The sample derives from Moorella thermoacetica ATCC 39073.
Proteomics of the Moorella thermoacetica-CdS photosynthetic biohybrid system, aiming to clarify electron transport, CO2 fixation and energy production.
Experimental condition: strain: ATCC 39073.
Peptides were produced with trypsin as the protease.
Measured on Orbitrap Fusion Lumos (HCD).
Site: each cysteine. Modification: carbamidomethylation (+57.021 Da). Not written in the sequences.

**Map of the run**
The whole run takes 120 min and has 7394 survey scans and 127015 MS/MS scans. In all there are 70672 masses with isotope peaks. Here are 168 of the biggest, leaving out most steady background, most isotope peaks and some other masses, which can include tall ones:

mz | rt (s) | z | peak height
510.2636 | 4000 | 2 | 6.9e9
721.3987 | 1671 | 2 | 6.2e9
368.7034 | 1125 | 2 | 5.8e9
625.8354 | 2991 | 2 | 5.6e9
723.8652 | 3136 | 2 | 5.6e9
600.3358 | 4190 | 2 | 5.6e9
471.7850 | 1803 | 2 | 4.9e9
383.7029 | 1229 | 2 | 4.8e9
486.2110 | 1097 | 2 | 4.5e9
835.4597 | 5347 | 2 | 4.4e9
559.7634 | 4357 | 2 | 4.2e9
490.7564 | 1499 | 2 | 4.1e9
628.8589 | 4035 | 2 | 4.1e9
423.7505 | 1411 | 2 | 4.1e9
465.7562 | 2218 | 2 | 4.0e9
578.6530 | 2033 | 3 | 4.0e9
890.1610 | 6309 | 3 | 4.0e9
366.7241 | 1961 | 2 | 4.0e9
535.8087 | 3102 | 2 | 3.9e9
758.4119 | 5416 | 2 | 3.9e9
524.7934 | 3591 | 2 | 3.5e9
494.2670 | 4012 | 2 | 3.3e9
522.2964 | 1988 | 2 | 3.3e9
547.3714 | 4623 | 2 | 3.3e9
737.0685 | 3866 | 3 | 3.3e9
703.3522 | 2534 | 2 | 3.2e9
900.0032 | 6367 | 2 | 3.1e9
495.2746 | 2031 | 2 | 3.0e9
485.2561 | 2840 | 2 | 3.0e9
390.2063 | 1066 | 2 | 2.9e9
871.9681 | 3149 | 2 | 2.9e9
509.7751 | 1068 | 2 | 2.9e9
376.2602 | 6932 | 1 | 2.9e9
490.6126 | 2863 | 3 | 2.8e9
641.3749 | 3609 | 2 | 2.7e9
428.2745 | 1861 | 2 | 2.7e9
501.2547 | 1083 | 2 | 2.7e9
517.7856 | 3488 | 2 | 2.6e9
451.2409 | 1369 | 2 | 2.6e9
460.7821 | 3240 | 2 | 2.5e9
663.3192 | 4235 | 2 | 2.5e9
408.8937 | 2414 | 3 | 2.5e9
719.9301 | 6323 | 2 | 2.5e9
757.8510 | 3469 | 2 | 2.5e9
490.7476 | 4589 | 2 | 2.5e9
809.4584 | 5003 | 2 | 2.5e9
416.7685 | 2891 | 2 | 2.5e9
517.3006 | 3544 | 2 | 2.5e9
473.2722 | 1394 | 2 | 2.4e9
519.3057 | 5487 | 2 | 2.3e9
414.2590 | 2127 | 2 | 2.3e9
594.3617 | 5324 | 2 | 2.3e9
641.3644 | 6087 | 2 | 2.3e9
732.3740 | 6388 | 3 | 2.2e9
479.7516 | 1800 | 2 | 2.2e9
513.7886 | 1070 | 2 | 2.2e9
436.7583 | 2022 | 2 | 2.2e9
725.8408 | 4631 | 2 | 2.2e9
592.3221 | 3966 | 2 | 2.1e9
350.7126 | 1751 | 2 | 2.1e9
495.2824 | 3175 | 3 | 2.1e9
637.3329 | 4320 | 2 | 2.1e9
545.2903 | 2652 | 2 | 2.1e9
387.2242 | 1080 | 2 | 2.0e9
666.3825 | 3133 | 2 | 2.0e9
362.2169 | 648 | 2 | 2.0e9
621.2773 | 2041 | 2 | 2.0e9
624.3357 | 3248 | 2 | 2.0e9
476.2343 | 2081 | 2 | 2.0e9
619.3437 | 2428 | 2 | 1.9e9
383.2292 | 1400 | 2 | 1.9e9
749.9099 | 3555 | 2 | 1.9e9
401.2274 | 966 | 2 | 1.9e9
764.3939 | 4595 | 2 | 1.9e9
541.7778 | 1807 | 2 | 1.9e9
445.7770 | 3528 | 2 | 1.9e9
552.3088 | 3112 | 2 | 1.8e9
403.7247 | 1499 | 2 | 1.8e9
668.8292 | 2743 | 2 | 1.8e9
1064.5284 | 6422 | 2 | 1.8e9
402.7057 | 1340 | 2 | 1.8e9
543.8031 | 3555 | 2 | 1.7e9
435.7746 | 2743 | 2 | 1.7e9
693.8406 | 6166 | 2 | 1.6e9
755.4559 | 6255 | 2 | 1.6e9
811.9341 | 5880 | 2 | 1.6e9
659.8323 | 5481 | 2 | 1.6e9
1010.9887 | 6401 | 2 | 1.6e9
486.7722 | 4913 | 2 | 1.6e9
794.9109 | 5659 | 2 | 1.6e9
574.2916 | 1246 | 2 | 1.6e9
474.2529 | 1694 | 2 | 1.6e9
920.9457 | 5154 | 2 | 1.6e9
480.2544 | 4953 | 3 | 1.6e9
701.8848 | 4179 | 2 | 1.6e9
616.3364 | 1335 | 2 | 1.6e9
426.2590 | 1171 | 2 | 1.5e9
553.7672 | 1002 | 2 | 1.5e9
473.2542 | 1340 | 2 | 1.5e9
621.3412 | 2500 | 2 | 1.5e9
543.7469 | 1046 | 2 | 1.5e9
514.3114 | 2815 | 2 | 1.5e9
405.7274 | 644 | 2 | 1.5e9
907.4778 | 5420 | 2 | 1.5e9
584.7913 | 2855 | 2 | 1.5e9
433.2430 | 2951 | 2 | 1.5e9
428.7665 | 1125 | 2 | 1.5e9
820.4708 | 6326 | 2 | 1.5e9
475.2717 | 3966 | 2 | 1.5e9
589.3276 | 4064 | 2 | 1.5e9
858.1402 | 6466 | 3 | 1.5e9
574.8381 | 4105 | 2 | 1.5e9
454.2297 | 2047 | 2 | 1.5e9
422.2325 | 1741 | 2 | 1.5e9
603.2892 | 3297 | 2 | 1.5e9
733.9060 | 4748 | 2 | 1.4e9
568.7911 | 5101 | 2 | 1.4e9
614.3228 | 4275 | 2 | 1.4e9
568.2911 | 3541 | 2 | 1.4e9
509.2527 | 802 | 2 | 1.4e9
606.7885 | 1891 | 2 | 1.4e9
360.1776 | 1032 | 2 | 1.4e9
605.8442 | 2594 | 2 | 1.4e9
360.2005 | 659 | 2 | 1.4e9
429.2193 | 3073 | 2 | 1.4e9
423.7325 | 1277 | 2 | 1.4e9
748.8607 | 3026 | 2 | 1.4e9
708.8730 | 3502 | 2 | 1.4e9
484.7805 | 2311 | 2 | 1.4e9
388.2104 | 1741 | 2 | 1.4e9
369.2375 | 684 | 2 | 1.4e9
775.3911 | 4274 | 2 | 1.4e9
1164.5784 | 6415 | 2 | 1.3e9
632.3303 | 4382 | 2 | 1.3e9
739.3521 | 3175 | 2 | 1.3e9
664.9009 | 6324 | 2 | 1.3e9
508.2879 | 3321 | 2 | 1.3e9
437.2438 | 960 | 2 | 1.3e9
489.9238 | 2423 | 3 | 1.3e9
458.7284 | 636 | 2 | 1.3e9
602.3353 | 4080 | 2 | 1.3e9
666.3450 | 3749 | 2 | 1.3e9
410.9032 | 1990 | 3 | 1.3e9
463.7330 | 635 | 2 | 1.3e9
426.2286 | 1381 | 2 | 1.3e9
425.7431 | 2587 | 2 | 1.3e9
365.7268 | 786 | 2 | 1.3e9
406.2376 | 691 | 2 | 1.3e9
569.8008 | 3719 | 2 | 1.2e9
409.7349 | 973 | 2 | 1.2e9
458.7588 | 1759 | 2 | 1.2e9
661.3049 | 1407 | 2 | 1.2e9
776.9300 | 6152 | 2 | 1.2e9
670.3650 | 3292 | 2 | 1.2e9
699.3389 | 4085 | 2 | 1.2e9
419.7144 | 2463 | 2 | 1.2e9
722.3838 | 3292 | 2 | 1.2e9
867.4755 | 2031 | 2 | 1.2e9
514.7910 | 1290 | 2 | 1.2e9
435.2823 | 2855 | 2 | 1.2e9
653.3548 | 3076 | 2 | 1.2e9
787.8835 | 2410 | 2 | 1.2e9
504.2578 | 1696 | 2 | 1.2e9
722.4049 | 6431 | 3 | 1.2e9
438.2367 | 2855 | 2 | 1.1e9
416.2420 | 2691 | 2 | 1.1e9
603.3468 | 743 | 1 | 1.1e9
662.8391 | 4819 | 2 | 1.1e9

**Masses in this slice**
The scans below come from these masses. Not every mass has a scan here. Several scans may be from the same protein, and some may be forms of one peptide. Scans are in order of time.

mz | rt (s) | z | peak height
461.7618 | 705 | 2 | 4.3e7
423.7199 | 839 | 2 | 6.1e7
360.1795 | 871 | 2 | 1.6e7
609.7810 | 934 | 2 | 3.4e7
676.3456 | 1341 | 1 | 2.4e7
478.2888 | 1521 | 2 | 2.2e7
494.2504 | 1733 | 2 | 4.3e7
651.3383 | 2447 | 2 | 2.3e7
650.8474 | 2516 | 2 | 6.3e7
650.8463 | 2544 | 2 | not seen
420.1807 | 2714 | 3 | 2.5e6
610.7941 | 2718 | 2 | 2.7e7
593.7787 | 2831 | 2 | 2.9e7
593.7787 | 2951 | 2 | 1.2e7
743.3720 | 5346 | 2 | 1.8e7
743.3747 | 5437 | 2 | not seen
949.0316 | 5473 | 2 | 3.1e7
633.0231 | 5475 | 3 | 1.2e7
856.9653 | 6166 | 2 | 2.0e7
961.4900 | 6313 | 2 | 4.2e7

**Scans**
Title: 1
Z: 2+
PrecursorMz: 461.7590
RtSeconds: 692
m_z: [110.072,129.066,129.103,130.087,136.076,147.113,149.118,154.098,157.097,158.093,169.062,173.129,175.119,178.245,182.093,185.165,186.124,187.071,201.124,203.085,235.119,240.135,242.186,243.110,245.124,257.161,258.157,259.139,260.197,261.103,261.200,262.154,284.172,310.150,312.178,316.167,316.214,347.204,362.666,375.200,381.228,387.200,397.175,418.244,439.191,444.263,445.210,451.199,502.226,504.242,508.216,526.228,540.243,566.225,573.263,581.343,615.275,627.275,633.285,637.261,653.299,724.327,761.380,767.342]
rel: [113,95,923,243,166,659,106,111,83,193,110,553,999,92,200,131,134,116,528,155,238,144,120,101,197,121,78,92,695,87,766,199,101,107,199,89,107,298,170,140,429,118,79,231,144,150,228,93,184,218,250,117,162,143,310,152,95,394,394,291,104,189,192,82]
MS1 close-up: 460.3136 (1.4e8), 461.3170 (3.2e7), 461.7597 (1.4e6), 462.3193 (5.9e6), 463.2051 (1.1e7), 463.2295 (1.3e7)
Assignments: y1 +K (147.113); y2 +H (284.172); y3 +P (381.228); y5 +TV (581.343); b2 +GA (129.066); b3 +N (243.110); y1-18 (129.103); y1-17 (130.087); immonium H (110.072)
Leading candidate: GANVTVPHK
Match confidence: highly likely
Source protein: Shikimate dehydrogenase (NADP(+)) (aroE, Q2RI72)

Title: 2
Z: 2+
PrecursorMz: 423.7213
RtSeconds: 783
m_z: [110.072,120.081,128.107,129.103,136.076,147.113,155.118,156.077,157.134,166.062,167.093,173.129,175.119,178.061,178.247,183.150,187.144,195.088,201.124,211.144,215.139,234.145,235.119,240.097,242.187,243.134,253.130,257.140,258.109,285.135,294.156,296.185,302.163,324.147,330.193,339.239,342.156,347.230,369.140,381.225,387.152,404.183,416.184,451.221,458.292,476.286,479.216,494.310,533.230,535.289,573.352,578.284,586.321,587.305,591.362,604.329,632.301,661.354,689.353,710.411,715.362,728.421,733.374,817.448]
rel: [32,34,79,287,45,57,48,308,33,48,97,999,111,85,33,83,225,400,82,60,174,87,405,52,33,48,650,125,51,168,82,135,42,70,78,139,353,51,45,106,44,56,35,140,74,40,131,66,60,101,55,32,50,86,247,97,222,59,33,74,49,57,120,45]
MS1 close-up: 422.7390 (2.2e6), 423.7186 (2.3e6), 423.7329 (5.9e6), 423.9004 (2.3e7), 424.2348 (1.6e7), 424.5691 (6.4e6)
Assignments: y1 +R (175.119); y4 +NED (533.230); y5 +V (632.301); b2 +TI (215.139); y4-18^2+ (258.109); a2 (187.144)
Leading candidate: TIVNEDR
Match confidence: less likely
Source protein: Shikimate dehydrogenase (NADP(+)) (aroE, Q2RI72), if the peptide is right

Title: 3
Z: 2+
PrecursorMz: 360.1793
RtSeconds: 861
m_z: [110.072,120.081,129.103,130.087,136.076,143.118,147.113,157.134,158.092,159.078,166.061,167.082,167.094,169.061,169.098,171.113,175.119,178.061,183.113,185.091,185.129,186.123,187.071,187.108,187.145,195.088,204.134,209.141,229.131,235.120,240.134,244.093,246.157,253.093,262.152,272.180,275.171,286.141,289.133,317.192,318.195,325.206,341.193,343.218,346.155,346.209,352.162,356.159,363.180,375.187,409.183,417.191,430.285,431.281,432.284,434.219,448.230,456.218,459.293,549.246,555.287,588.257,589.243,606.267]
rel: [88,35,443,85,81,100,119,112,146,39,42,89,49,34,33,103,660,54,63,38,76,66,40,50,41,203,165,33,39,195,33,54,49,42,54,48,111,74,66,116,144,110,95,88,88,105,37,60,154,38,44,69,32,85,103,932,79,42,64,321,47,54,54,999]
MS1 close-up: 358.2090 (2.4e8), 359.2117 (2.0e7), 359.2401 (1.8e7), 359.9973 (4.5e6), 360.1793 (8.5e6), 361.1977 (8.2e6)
Assignments: y1 +R (175.119); y3 +GM (363.180); y4 +A (434.219); y5 +D (549.246); y6 +G (606.267); b2 +LG (171.113); b3 +D (286.141); y1-17 (158.092); y2-17 (289.133); y3-17 (346.155); y4-17 (417.191); y6-18 (588.257); y6-17 (589.243); a2 (143.118); int(DA-28) (159.078); int(DA) (187.071); int(GDA) (244.093)
Leading candidate: LGDAGMR
Match confidence: almost certain
Source protein: Shikimate dehydrogenase (NADP(+)) (aroE, Q2RI72)

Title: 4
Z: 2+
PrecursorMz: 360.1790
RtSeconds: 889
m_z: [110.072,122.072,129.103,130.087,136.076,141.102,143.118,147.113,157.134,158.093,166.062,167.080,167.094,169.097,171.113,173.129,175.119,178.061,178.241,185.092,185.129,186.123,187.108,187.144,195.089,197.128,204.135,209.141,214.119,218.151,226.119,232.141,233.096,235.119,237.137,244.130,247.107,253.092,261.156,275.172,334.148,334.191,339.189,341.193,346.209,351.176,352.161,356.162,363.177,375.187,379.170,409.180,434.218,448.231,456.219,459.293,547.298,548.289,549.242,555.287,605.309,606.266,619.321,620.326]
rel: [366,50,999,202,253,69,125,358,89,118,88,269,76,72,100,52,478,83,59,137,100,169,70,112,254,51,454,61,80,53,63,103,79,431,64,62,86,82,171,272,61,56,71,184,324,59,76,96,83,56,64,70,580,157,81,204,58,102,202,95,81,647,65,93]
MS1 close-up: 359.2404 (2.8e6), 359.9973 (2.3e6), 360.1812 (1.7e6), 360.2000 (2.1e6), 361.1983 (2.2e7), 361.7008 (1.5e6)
Same precursor as scan 3 and at about the same time. The peaks in common include scan 3's b2, y1, y3, y4, y5 and y6.
Assignments: y1 +R (175.119); y3 +GM (363.177); y4 +A (434.218); y5 +D (549.242); y6 +G (606.266); b2 +LG (171.113); y1-17 (158.093); a2 (143.118); parent-18^2+ (351.176)
Leading candidate: LGDAGMR
Match confidence: almost certain
Source protein: Shikimate dehydrogenase (NADP(+)) (aroE, Q2RI72)

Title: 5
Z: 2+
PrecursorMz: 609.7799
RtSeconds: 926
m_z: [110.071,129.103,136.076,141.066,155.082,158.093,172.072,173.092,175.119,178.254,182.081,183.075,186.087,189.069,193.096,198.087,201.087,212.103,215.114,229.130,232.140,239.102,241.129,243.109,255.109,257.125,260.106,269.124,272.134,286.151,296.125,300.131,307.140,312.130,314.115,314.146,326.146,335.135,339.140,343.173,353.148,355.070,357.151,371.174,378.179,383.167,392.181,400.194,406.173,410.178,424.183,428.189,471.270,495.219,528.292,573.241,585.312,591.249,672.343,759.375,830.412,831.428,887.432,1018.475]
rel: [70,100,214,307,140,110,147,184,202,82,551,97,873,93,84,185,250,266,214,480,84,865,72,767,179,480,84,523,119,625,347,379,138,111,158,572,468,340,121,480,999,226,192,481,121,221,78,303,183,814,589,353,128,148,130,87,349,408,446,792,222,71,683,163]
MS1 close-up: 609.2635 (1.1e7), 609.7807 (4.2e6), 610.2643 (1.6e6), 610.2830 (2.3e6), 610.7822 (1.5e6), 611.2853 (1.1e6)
Assignments: y1 +R (175.119); y2 +G (232.140); y5 +PAA (471.270); y6 +G (528.292); y7 +G (585.312); y8 +S (672.343); y9 +S (759.375); y10 +A (830.412); y11 +G (887.432); y12 +M (1018.475); b2 +EA (201.087); y1-17 (158.093); y2-17 (215.114); y3-17 (286.151); b2-18 (183.075); b3-18 (314.115); a2 (173.092); int(GGP) (212.103); int(AMG) (260.106)
Leading candidate: EAMGASSGGPAAGR
Match confidence: almost certain
Source protein: Shikimate dehydrogenase (NADP(+)) (aroE, Q2RI72)

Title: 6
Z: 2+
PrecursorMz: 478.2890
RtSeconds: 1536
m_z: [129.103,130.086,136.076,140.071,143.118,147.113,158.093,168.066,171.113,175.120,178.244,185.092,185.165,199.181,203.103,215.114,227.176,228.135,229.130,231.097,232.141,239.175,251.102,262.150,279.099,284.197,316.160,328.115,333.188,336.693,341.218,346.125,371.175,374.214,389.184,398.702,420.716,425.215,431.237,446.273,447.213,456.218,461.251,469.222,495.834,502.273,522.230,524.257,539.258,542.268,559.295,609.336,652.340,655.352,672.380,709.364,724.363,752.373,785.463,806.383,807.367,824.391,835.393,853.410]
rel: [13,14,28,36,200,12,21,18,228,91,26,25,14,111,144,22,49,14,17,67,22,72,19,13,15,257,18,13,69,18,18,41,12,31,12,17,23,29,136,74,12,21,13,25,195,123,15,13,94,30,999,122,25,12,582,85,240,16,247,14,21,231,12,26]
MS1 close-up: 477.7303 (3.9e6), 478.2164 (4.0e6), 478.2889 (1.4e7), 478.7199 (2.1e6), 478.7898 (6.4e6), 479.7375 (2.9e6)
Assignments: y1 +R (175.120); y4 +GAA (374.214); y5 +G (431.237); y6 +A (502.273); y7 +G (559.295); y8 +L (672.380); y8^2+ (336.693); y9 +I (785.463); b2 +AV (171.113); b3 +I (284.197); y1-17 (158.093); y2-17 (229.130); y7-17 (542.268); y8-17 (655.352); a2 (143.118); int(IL-28) (199.181); int(IL) (227.176)
Leading candidate: AVILGAGGAAR
Match confidence: almost certain
Source protein: Shikimate dehydrogenase (NADP(+)) (aroE, Q2RI72)
Probable co-eluting peptide: TEDYITGR [z=2] - b2 (231.097); y2 (232.141); y3 (333.188); b3 (346.125); y4 (446.273); y5 (609.336); y6 (724.363); y7 (853.410)

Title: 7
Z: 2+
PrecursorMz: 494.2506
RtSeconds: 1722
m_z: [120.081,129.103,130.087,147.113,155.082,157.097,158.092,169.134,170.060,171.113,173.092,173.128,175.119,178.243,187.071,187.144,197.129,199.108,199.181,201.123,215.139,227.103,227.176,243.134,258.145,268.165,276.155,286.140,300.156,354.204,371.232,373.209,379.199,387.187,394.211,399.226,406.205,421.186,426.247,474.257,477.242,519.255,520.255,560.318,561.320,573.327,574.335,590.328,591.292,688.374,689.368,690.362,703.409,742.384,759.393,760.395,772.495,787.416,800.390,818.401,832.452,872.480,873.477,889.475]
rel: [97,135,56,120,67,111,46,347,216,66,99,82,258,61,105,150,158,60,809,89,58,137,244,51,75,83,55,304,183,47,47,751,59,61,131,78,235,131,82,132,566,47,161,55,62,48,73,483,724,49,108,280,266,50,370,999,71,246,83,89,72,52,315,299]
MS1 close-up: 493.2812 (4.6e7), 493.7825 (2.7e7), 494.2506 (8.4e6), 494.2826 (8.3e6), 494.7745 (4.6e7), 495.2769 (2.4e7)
Assignments: y1 +R (175.119); y3 +MD (421.186); y4 +V (520.255); y5 +A (591.292); y6 +V (690.362); y7 +P (787.416); y7^2+ (394.211); y1-17 (158.092); b4-18 (379.199); a2 (173.092)
Leading candidate: EAPVAVMDR
Match confidence: almost certain
Source protein: Shikimate dehydrogenase (NADP(+)) (aroE, Q2RI72)
Probable co-eluting peptide: VGELLAGSSR [z=2] - b2 (157.097); b3 (286.140); b4 (399.226); y4 (406.205); y5 (477.242); y6 (590.328); y7 (703.409); y8 (832.452); y9 (889.475)

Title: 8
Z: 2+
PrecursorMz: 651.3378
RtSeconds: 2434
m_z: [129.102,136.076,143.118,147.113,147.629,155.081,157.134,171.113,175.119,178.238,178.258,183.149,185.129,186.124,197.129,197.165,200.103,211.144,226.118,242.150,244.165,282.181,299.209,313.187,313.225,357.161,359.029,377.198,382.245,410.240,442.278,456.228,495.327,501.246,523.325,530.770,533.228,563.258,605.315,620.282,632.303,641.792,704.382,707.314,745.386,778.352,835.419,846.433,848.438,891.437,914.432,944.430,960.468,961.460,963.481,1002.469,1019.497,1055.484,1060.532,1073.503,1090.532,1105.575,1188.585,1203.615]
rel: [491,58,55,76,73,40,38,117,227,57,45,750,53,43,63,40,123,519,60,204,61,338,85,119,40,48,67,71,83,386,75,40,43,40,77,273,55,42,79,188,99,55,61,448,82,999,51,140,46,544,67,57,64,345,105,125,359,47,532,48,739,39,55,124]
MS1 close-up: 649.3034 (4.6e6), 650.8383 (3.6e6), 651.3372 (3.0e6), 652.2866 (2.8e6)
Assignments: y1 +R (175.119); y4 +NED (533.228); y5 +V (632.303); y6 +I (745.386); y7 +T (846.433); y8 +N[Deamidated] (961.460); y9 +V (1060.532); y9^2+ (530.770); y11 +GA (1188.585); b2 +IG (171.113); b3 +A (242.150); y8-17 (944.430); a2 (143.118)
Leading candidate: IGAVN[Deamidated]TIVNEDR
Match confidence: almost certain
Source protein: Shikimate dehydrogenase (NADP(+)) (aroE, Q2RI72)
Probable co-eluting peptide: PLAQIASGGEMAR [z=2] - b2 (211.144); b3 (282.181); y3 (377.198); b4 (410.240); b5 (523.325); y5 (563.258); y6 (620.282); y7 (707.314); y8 (778.352); y9 (891.437); y10 (1019.497); y11 (1090.532); y12 (1203.615)

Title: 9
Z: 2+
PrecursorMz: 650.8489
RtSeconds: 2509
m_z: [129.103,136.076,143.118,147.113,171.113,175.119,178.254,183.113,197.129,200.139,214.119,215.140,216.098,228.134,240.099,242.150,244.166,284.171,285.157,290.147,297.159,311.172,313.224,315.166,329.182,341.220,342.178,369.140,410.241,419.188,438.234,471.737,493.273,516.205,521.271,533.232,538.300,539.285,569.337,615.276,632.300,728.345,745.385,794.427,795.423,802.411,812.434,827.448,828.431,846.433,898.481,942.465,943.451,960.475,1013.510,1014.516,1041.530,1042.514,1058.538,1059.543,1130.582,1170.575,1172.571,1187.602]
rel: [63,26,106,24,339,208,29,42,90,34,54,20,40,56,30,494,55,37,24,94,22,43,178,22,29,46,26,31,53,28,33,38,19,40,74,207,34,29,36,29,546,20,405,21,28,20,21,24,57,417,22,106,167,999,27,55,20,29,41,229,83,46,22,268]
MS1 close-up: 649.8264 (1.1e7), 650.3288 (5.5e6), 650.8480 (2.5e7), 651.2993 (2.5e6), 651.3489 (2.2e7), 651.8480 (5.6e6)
Against scan 8, the neutral mass is about 0.98 Da lighter. Recurring here: that scan's b2, b3, y1, y4, y5, y6 and y7. Moved by the same mass: scan 8's y8 to 960.475, y9 to 1059.543, y11 to 1187.602.
Assignments: y1 +R (175.119); y2 +D (290.147); y3 +E (419.188); y4 +N (533.232); y5 +V (632.300); y6 +I (745.385); y7 +T (846.433); y8 +N (960.475); y9 +V (1059.543); y10 +A (1130.582); y11 +G (1187.602); b2 +IG (171.113); b3 +A (242.150); b4 +V (341.220); y4-17 (516.205); y5-17 (615.276); y8-18 (942.465); y8-17 (943.451); y8-18^2+ (471.737); y9-18 (1041.530); y9-17 (1042.514); y9-18^2+ (521.271); y11-17 (1170.575); b5-17 (438.234); b6-18 (538.300); b6-17 (539.285); a2 (143.118); a4 (313.224); int(TI-18) (197.129); int(VN) (214.119); int(TI) (215.140); int(NT) (216.098); int(GAV) (228.134); int(AVN) (285.157); int(VNT-18) (297.159); int(NTI-18) (311.172); int(VNT) (315.166); int(NTI) (329.182); int(GAVN) (342.178)
Leading candidate: IGAVNTIVNEDR
Match confidence: almost certain
Source protein: Shikimate dehydrogenase (NADP(+)) (aroE, Q2RI72)

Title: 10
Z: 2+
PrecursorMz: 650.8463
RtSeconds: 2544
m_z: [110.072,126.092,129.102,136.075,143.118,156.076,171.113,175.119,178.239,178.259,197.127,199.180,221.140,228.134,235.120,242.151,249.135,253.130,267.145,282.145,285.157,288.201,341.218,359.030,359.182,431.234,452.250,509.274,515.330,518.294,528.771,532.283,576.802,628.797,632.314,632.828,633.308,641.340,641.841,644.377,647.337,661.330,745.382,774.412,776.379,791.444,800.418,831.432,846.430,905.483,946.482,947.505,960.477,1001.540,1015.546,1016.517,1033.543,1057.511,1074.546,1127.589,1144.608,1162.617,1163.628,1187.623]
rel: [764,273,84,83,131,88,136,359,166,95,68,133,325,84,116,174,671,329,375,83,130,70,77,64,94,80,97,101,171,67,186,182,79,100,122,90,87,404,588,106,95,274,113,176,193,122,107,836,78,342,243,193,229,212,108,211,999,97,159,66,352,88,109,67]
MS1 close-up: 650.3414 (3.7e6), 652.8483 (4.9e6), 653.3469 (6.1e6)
The same precursor as scan 9. The peaks in common include scan 9's b2, b3, b4, y1, y6, y7 and y8.
Assignments: y1 +R (175.119); y6 (745.382); y7 +T (846.430); y8 +N (960.477); b2 +IG (171.113); b3 +A (242.151); b4 +V (341.218); a2 (143.118); parent-18^2+ (641.841)
Leading candidate: IGAVNTIVNEDR
Match confidence: almost certain
Source protein: Shikimate dehydrogenase (NADP(+)) (aroE, Q2RI72)

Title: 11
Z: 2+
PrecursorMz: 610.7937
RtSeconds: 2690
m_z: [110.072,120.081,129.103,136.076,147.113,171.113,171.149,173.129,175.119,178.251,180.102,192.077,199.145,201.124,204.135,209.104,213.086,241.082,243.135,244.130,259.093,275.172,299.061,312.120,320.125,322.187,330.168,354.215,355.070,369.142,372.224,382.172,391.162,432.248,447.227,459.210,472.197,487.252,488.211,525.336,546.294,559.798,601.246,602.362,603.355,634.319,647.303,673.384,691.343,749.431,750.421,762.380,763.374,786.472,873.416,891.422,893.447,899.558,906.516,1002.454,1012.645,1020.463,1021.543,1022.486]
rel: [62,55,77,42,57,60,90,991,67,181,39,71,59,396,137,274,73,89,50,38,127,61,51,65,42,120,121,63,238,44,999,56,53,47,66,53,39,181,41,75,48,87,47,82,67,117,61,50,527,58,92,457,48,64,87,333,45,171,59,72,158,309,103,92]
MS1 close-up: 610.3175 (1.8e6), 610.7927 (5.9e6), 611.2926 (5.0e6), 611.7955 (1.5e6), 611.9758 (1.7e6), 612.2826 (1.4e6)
Assignments: y1 +K (147.113); y2 +G (204.135); y3 +A (275.172); y4 +P (372.224); y5 +D (487.252); y6 +F (634.319); y7 +G (691.343); y8 +A (762.380); y9 +E (891.422); y10 +E (1020.463); b2 +SL (201.124); b3 +E (330.168); b4 +E (459.210); y1-18 (129.103); y4-18 (354.215); y9-18 (873.416); y10-18 (1002.454); a2 (173.129); int(DP) (213.086); int(EE-18) (241.082); int(LE) (243.135); int(EE) (259.093); int(GFD) (320.125); int(AGFD) (391.162); immonium F (120.081)
Leading candidate: SLEEAGFDPAGK
Match confidence: almost certain
Source protein: Shikimate dehydrogenase (NADP(+)) (aroE, Q2RI72)
Probable co-eluting peptide: AHIIILQVGEK [z=2] - b2 (209.104); b3 (322.187); y4 (432.248); y6 (673.384); y7 (786.472); y8 (899.558); y9 (1012.645)

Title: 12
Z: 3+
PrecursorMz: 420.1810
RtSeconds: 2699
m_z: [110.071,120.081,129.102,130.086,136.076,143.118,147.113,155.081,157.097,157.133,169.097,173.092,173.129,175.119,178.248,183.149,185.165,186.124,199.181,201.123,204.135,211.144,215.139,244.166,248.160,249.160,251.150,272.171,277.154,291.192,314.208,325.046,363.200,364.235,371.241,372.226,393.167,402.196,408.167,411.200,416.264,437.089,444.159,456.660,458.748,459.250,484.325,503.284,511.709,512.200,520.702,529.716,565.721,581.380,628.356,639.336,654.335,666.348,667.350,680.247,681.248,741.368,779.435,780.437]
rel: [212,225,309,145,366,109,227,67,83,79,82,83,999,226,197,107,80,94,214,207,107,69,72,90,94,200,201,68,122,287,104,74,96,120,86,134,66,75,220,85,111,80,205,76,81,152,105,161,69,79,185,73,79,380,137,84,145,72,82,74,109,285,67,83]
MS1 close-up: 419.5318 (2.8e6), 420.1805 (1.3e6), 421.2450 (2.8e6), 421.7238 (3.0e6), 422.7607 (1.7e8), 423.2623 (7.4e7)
Assignments: y1 +K (147.113); y2 +G (204.135); y4 +PA (372.226); y10^2+ (529.716); b2 +SL (201.123); y1-18 (129.102); y1-17 (130.086); y2-18 (186.124); y10-18^2+ (520.702); a2 (173.129); immonium F (120.081)
Leading candidate: SLEEAGFDPAGK and a calcium ion in place of two protons (+37.947 Da), position not fixed by the fragments
Match confidence: about even
Source protein: Shikimate dehydrogenase (NADP(+)) (aroE, Q2RI72), if the peptide is right

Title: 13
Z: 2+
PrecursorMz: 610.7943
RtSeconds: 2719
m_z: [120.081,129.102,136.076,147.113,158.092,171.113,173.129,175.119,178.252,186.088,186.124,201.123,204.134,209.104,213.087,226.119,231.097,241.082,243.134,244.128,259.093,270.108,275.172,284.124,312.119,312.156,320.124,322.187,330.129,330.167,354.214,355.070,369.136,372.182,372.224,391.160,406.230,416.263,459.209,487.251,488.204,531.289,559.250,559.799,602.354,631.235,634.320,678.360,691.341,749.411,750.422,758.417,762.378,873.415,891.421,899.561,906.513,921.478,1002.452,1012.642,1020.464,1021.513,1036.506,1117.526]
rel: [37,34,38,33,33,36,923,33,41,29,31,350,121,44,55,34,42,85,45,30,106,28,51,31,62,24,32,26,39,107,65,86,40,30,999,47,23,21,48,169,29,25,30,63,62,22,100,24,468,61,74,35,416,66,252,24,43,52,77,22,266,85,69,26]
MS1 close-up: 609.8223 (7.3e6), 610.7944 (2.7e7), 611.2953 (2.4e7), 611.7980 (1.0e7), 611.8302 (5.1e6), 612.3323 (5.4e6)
Same precursor as scan 11 and at about the same time. The peaks in common include that scan's y3, y4, y5, y6, y7, y8, y9 and y10.
Assignments: y1 +K (147.113); y2 +G (204.134); y3 +A (275.172); y4 +P (372.224); y5 +D (487.251); y6 +F (634.320); y7 +G (691.341); y8 +A (762.378); y9 +E (891.421); y10 +E (1020.464); b2 +SL (201.123); b3 +E (330.167); b4 +E (459.209); y1-18 (129.102); y2-18 (186.124); y4-18 (354.214); y9-18 (873.415); y10-18 (1002.452); b3-18 (312.156); a2 (173.129); int(DP) (213.087); int(PAG) (226.119); int(EE-28) (231.097); int(EE-18) (241.082); int(LE) (243.134); int(EE) (259.093); int(DPA) (284.124); int(EEA-18) (312.119); int(GFD) (320.124); int(EEA) (330.129); int(AGFD) (391.160); immonium F (120.081)
Leading candidate: SLEEAGFDPAGK
Match confidence: almost certain
Source protein: Shikimate dehydrogenase (NADP(+)) (aroE, Q2RI72)

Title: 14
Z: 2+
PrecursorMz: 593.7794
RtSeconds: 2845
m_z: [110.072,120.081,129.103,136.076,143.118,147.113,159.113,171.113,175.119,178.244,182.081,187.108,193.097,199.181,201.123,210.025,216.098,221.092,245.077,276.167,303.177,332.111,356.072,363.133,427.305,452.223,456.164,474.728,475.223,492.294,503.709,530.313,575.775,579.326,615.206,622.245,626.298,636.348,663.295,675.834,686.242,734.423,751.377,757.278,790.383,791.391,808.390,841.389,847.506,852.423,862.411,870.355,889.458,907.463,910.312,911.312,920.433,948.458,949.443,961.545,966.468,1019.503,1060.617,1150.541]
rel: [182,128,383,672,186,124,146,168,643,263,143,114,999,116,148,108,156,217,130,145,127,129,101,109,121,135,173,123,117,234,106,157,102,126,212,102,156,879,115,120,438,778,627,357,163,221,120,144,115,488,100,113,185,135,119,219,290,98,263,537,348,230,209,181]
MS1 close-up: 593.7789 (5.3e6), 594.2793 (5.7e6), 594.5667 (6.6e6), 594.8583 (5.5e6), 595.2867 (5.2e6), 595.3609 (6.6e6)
Assignments: y1 +R (175.119); y4 +GFL (492.294); y5 +S (579.326); y6 +G (636.348); y7 +D (751.377); y8 +T (852.423); y9 +N (966.468); b2 +GY (221.092); y9-18 (948.458); y9-17 (949.443); y9-18^2+ (474.728); y9-17^2+ (475.223); a2 (193.097); immonium F (120.081); immonium Y (136.076)
Leading candidate: GYNTDGSGFLR
Match confidence: almost certain
Source protein: Shikimate dehydrogenase (NADP(+)) (aroE, Q2RI72)

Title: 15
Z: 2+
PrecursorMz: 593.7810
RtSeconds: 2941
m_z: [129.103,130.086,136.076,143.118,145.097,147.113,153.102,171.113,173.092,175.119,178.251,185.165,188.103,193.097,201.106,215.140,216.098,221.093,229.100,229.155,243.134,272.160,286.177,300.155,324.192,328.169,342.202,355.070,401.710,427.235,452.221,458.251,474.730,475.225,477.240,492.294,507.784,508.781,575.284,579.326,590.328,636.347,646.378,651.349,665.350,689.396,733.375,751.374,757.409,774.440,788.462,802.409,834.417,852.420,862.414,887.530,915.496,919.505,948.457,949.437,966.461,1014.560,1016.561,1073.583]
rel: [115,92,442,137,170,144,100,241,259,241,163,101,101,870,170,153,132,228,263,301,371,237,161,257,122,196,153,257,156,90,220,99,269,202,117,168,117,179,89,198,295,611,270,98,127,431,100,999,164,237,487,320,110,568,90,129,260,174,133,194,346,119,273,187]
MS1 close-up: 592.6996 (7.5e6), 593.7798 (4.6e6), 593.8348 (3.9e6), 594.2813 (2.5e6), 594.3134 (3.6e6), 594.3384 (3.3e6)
The same precursor as scan 14, but 2 min later. The peaks in common include scan 14's b2, y1, y4, y5, y6, y7, y8 and y9.
Assignments: y1 +R (175.119); y4 +GFL (492.294); y5 +S (579.326); y6 +G (636.347); y7 +D (751.374); y8 +T (852.420); y9 +N (966.461); b2 +GY (221.093); y8-18 (834.417); y9-18 (948.457); y9-17 (949.437); y9-18^2+ (474.730); y9-17^2+ (475.225); a2 (193.097); immonium Y (136.076)
Leading candidate: GYNTDGSGFLR
Match confidence: almost certain
Source protein: Shikimate dehydrogenase (NADP(+)) (aroE, Q2RI72)
Probable co-eluting peptide: LGEIQGEVTLK [z=2] - y1 (147.113); b2 (171.113); b3 (300.155); y6 (646.378); y7 (774.440); y9 (1016.561); y10 (1073.583)

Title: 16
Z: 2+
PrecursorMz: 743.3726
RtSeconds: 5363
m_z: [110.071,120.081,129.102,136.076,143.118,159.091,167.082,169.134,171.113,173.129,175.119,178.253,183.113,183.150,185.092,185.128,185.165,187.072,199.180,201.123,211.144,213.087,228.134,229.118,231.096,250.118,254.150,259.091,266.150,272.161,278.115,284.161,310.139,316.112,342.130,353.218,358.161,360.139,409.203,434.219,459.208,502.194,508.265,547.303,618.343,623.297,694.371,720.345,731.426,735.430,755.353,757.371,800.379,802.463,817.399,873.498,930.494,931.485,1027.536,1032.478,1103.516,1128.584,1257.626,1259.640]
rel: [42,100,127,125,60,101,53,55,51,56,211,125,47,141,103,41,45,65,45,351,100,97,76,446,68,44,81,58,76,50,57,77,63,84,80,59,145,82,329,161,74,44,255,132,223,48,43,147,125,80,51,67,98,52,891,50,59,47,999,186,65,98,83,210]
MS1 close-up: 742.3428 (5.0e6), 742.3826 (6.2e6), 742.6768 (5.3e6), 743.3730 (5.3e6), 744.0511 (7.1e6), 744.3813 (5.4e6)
Assignments: y1 +R (175.119); y3 +WF (508.265); y4 +D (623.297); y5 +P (720.345); y6 +P (817.399); y6^2+ (409.203); y8 +PL (1027.536); y9 +T (1128.584); y10 +E (1257.626); b2 +VE (229.118); b3 +E (358.161); b4 +T (459.208); y6-17 (800.379); a2 (201.123); int(PL-28) (183.150); int(PD-28) (185.092); int(PL) (211.144); int(PD) (213.087); int(ET) (231.096); int(EE) (259.091); int(PPD) (310.139); int(EET-18) (342.130); int(EET) (360.139); immonium F (120.081); immonium W (159.091)
Leading candidate: VEETPLPPDWFR
Match confidence: almost certain
Source protein: Shikimate dehydrogenase (NADP(+)) (aroE, Q2RI72)

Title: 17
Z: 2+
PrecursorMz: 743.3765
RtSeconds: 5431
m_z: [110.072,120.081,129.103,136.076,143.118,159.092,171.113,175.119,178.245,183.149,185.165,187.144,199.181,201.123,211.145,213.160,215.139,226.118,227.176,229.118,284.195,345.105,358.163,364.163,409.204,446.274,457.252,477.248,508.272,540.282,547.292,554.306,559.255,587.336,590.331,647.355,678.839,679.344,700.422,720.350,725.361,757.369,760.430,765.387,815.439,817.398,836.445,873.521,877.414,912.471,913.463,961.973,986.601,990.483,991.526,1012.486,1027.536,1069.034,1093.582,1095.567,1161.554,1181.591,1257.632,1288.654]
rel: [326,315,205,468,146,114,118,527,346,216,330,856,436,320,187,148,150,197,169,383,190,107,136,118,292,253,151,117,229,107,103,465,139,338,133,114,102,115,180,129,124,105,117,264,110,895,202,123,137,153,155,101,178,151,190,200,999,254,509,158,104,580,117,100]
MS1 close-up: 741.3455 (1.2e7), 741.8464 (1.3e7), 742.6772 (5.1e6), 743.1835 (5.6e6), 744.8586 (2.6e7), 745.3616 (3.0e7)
The same precursor as scan 16. Shared peaks include scan 16's b3, y1, y3, y5, y6, y6^2+, y8 and y10.
Assignments: y1 +R (175.119); y3 +WF (508.272); y5 +PD (720.350); y6 +P (817.398); y6^2+ (409.204); y8 +PL (1027.536); y10 +ET (1257.632); b2 +VE (229.118); b3 +E (358.163); y7-18 (912.471); y7-17 (913.463); a2 (201.123); immonium F (120.081); immonium W (159.092)
Leading candidate: VEETPLPPDWFR
Match confidence: almost certain
Source protein: Shikimate dehydrogenase (NADP(+)) (aroE, Q2RI72)

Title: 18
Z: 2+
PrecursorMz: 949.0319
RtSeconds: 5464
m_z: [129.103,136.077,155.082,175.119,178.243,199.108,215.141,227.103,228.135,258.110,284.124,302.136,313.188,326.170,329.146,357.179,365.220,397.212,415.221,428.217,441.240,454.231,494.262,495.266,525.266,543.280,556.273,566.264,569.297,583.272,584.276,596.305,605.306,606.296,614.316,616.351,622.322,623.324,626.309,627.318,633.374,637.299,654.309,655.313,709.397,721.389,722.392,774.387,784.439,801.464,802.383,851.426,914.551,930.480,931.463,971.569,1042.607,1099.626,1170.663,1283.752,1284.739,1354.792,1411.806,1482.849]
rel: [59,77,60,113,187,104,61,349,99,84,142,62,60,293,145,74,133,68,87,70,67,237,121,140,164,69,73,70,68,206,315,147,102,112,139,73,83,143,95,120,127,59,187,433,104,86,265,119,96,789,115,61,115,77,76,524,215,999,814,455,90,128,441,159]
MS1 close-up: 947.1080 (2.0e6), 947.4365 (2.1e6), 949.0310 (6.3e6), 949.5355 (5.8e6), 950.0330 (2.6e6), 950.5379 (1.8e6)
Assignments: y1 +R (175.119); y5 (633.374); y7 +PA (801.464); y8 +L (914.551); y9 +G (971.569); y10 +A (1042.607); y11 +G (1099.626); y12 +A (1170.663); y13 +L (1283.752); y14 +A (1354.792); y15 +G (1411.806); y16 +A (1482.849); b3 +ATE (302.136); b4 +L (415.221); b6 +AG (543.280); b7 +A (614.316); y5-17 (616.351); y7-17 (784.439); b2-18 (155.082); b3-18 (284.124); b4-18 (397.212); b6-18 (525.266); b7-18 (596.305); b8-18 (709.397); int(LAGA) (313.188); int(PAPV) (365.220); immonium Y (136.077)
Leading candidate: ATELAGALAGAGLPAPVVYR
Match confidence: almost certain
Source protein: Shikimate dehydrogenase (NADP(+)) (aroE, Q2RI72)

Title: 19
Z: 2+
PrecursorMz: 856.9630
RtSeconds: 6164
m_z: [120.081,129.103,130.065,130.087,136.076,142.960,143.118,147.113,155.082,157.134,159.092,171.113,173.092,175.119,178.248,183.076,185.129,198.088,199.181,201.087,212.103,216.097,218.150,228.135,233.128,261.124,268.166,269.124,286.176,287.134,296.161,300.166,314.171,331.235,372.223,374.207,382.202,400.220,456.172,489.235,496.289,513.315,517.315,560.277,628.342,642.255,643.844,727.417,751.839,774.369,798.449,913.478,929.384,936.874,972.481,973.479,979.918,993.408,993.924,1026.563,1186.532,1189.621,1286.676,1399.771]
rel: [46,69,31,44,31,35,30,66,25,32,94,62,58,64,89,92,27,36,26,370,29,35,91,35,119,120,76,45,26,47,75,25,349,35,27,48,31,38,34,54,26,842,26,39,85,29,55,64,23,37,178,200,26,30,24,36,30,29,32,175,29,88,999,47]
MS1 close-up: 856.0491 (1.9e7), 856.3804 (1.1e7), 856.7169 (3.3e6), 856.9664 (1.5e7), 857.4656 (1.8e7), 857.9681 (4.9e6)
Assignments: y1 +R (175.119); y5 (513.315); y6 +D (628.342); y7 +V (727.417); y8 +A (798.449); y9 +D (913.478); y10 +L (1026.563); y11 +Y (1189.621); y12 +P (1286.676); y12^2+ (643.844); y13 +I (1399.771); b2 +EA (201.087); b3 +I (314.171); y3-17 (300.166); y5-17 (496.289); b2-18 (183.076); b3-18 (296.161); a2 (173.092); a3 (286.176); int(AV-28) (143.118); int(AI-28) (157.134); int(AV) (171.113); int(AI) (185.129); int(PY-28) (233.128); int(PY) (261.124); int(PVA) (268.166); int(IPY) (374.207); int(PYLD) (489.235); immonium Y (136.076)
Leading candidate: EAIIPYLDAVDPVAAR
Match confidence: almost certain
Source protein: Shikimate dehydrogenase (NADP(+)) (aroE, Q2RI72)

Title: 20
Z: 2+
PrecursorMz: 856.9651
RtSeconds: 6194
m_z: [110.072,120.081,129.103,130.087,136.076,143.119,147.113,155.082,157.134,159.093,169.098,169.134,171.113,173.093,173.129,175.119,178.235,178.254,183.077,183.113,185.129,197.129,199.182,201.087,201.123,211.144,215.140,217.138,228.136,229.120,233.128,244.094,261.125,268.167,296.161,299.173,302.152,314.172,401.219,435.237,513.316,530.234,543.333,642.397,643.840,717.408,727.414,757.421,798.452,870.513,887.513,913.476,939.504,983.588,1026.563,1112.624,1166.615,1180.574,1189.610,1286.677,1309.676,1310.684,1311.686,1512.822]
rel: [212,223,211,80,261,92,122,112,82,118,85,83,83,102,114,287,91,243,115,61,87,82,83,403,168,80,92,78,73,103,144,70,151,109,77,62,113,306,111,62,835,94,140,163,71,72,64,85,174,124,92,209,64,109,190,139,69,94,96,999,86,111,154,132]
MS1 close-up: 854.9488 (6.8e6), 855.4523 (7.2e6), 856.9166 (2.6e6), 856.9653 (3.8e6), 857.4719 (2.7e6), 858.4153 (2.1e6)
Same precursor as scan 19. Recurring here: scan 19's y5, y7, y8, y9, y10, y11, y12 and y12^2+.
Assignments: y1 +R (175.119); y5 (513.316); y7 +VD (727.414); y8 +A (798.452); y9 +D (913.476); y10 +L (1026.563); y11 +Y (1189.610); y12 +P (1286.677); y12^2+ (643.840); b2 +EA (201.087); b3 +I (314.172); b2-18 (183.077); b3-18 (296.161); a2 (173.093); int(AV-28) (143.119); int(AI-28) (157.134); int(PV-28) (169.134); int(AV) (171.113); int(AI) (185.129); int(PV) (197.129); int(LD-28) (201.123); int(IP) (211.144); int(LD) (229.120); int(PY-28) (233.128); int(PY) (261.125); int(PVA) (268.167); immonium Y (136.076)
Leading candidate: EAIIPYLDAVDPVAAR
Match confidence: almost certain
Source protein: Shikimate dehydrogenase (NADP(+)) (aroE, Q2RI72)

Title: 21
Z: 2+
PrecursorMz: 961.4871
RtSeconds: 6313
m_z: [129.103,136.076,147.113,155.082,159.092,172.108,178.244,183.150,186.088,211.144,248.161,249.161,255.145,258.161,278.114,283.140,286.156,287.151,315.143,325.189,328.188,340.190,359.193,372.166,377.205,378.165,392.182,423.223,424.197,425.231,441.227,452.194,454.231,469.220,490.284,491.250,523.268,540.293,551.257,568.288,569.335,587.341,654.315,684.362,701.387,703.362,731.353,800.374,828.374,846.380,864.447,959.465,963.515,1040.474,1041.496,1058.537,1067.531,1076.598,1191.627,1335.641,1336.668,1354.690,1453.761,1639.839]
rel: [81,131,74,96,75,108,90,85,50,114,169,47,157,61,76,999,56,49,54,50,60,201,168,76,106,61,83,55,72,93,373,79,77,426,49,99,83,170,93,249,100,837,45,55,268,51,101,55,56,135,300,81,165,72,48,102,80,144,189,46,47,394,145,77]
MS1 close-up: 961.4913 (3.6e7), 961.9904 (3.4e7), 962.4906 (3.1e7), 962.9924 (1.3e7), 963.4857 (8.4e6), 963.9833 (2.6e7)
Assignments: y1 +K (147.113); y2 +T (248.161); y3 +E (377.205); y4 +L (490.284); y5 +P (587.341); y6 +N (701.387); y7 +Y (864.447); y8 +V (963.515); y9 +L (1076.598); y10 +D (1191.627); y11 +Y (1354.690); y12 +V (1453.761); y13 +W (1639.839); b2 +PG (155.082); b3 +Q (283.140); b4 +W (469.220); b5 +V (568.288); b6 +Y (731.353); b7 +D (846.380); b8 +L (959.465); b9 +V (1058.537); b11 +YN (1335.641); y1-18 (129.103); y3-18 (359.193); y5-18 (569.335); y6-17 (684.362); b4-17 (452.194); b5-17 (551.257); b7-18 (828.374); b9-17 (1041.496); a3 (255.145); a4 (441.227); a5 (540.293); a6 (703.362); int(PL-28) (183.150); int(GQ) (186.088); int(PL) (211.144); int(WV-28) (258.161); int(YN) (278.114); int(WV) (286.156); int(QW-28) (287.151); int(QW) (315.143); int(NPL) (325.189); int(DLV) (328.188); int(PLE) (340.190); int(GQW) (372.166); int(VYD) (378.165); int(YDL) (392.182); int(NPLE) (454.231); int(VYDL) (491.250); immonium Y (136.076); immonium W (159.092)
Leading candidate: PGQWVYDLVYNPLETK
Match confidence: almost certain
Source protein: Shikimate dehydrogenase (NADP(+)) (aroE, Q2RI72)

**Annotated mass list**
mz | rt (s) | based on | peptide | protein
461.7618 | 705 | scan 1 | GANVTVPHK | aroE
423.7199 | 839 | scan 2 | TIVNEDR (only a guess) | aroE, if the peptide is right
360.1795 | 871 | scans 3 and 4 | LGDAGMR | aroE
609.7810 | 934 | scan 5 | EAMGASSGGPAAGR | aroE
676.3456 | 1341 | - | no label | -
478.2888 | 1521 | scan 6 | AVILGAGGAAR | aroE
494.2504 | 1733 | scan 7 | EAPVAVMDR | aroE
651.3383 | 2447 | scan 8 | IGAVN[Deamidated]TIVNEDR | aroE
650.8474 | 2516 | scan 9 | IGAVNTIVNEDR | aroE
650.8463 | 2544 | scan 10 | IGAVNTIVNEDR | aroE
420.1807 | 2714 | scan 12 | SLEEAGFDPAGK + a calcium ion in place of two protons (+37.947 Da) (site open) (only a guess) | aroE, if the peptide is right
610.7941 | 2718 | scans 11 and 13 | SLEEAGFDPAGK | aroE
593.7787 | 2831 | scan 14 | GYNTDGSGFLR | aroE
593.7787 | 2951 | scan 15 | GYNTDGSGFLR | aroE
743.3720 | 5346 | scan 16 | VEETPLPPDWFR | aroE
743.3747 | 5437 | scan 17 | VEETPLPPDWFR | aroE
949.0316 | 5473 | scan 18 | ATELAGALAGAGLPAPVVYR | aroE
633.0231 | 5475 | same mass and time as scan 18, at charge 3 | ATELAGALAGAGLPAPVVYR | aroE
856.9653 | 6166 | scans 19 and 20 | EAIIPYLDAVDPVAAR | aroE
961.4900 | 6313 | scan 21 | PGQWVYDLVYNPLETK | aroE

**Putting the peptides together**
- Scans 1, 3, 4, 5, 6, 7, 8, 9, 10, 11, 13, 14, 15, 16, 17, 18, 19, 20 and 21: 12 peptides of Shikimate dehydrogenase (NADP(+)) (aroE, Q2RI72). These scans cover residues 64-100, 104-126, 128-138, 162-188, 209-236, 270-278 and 282-295 of its 295 residues. Scans 2 and 12 may belong here too.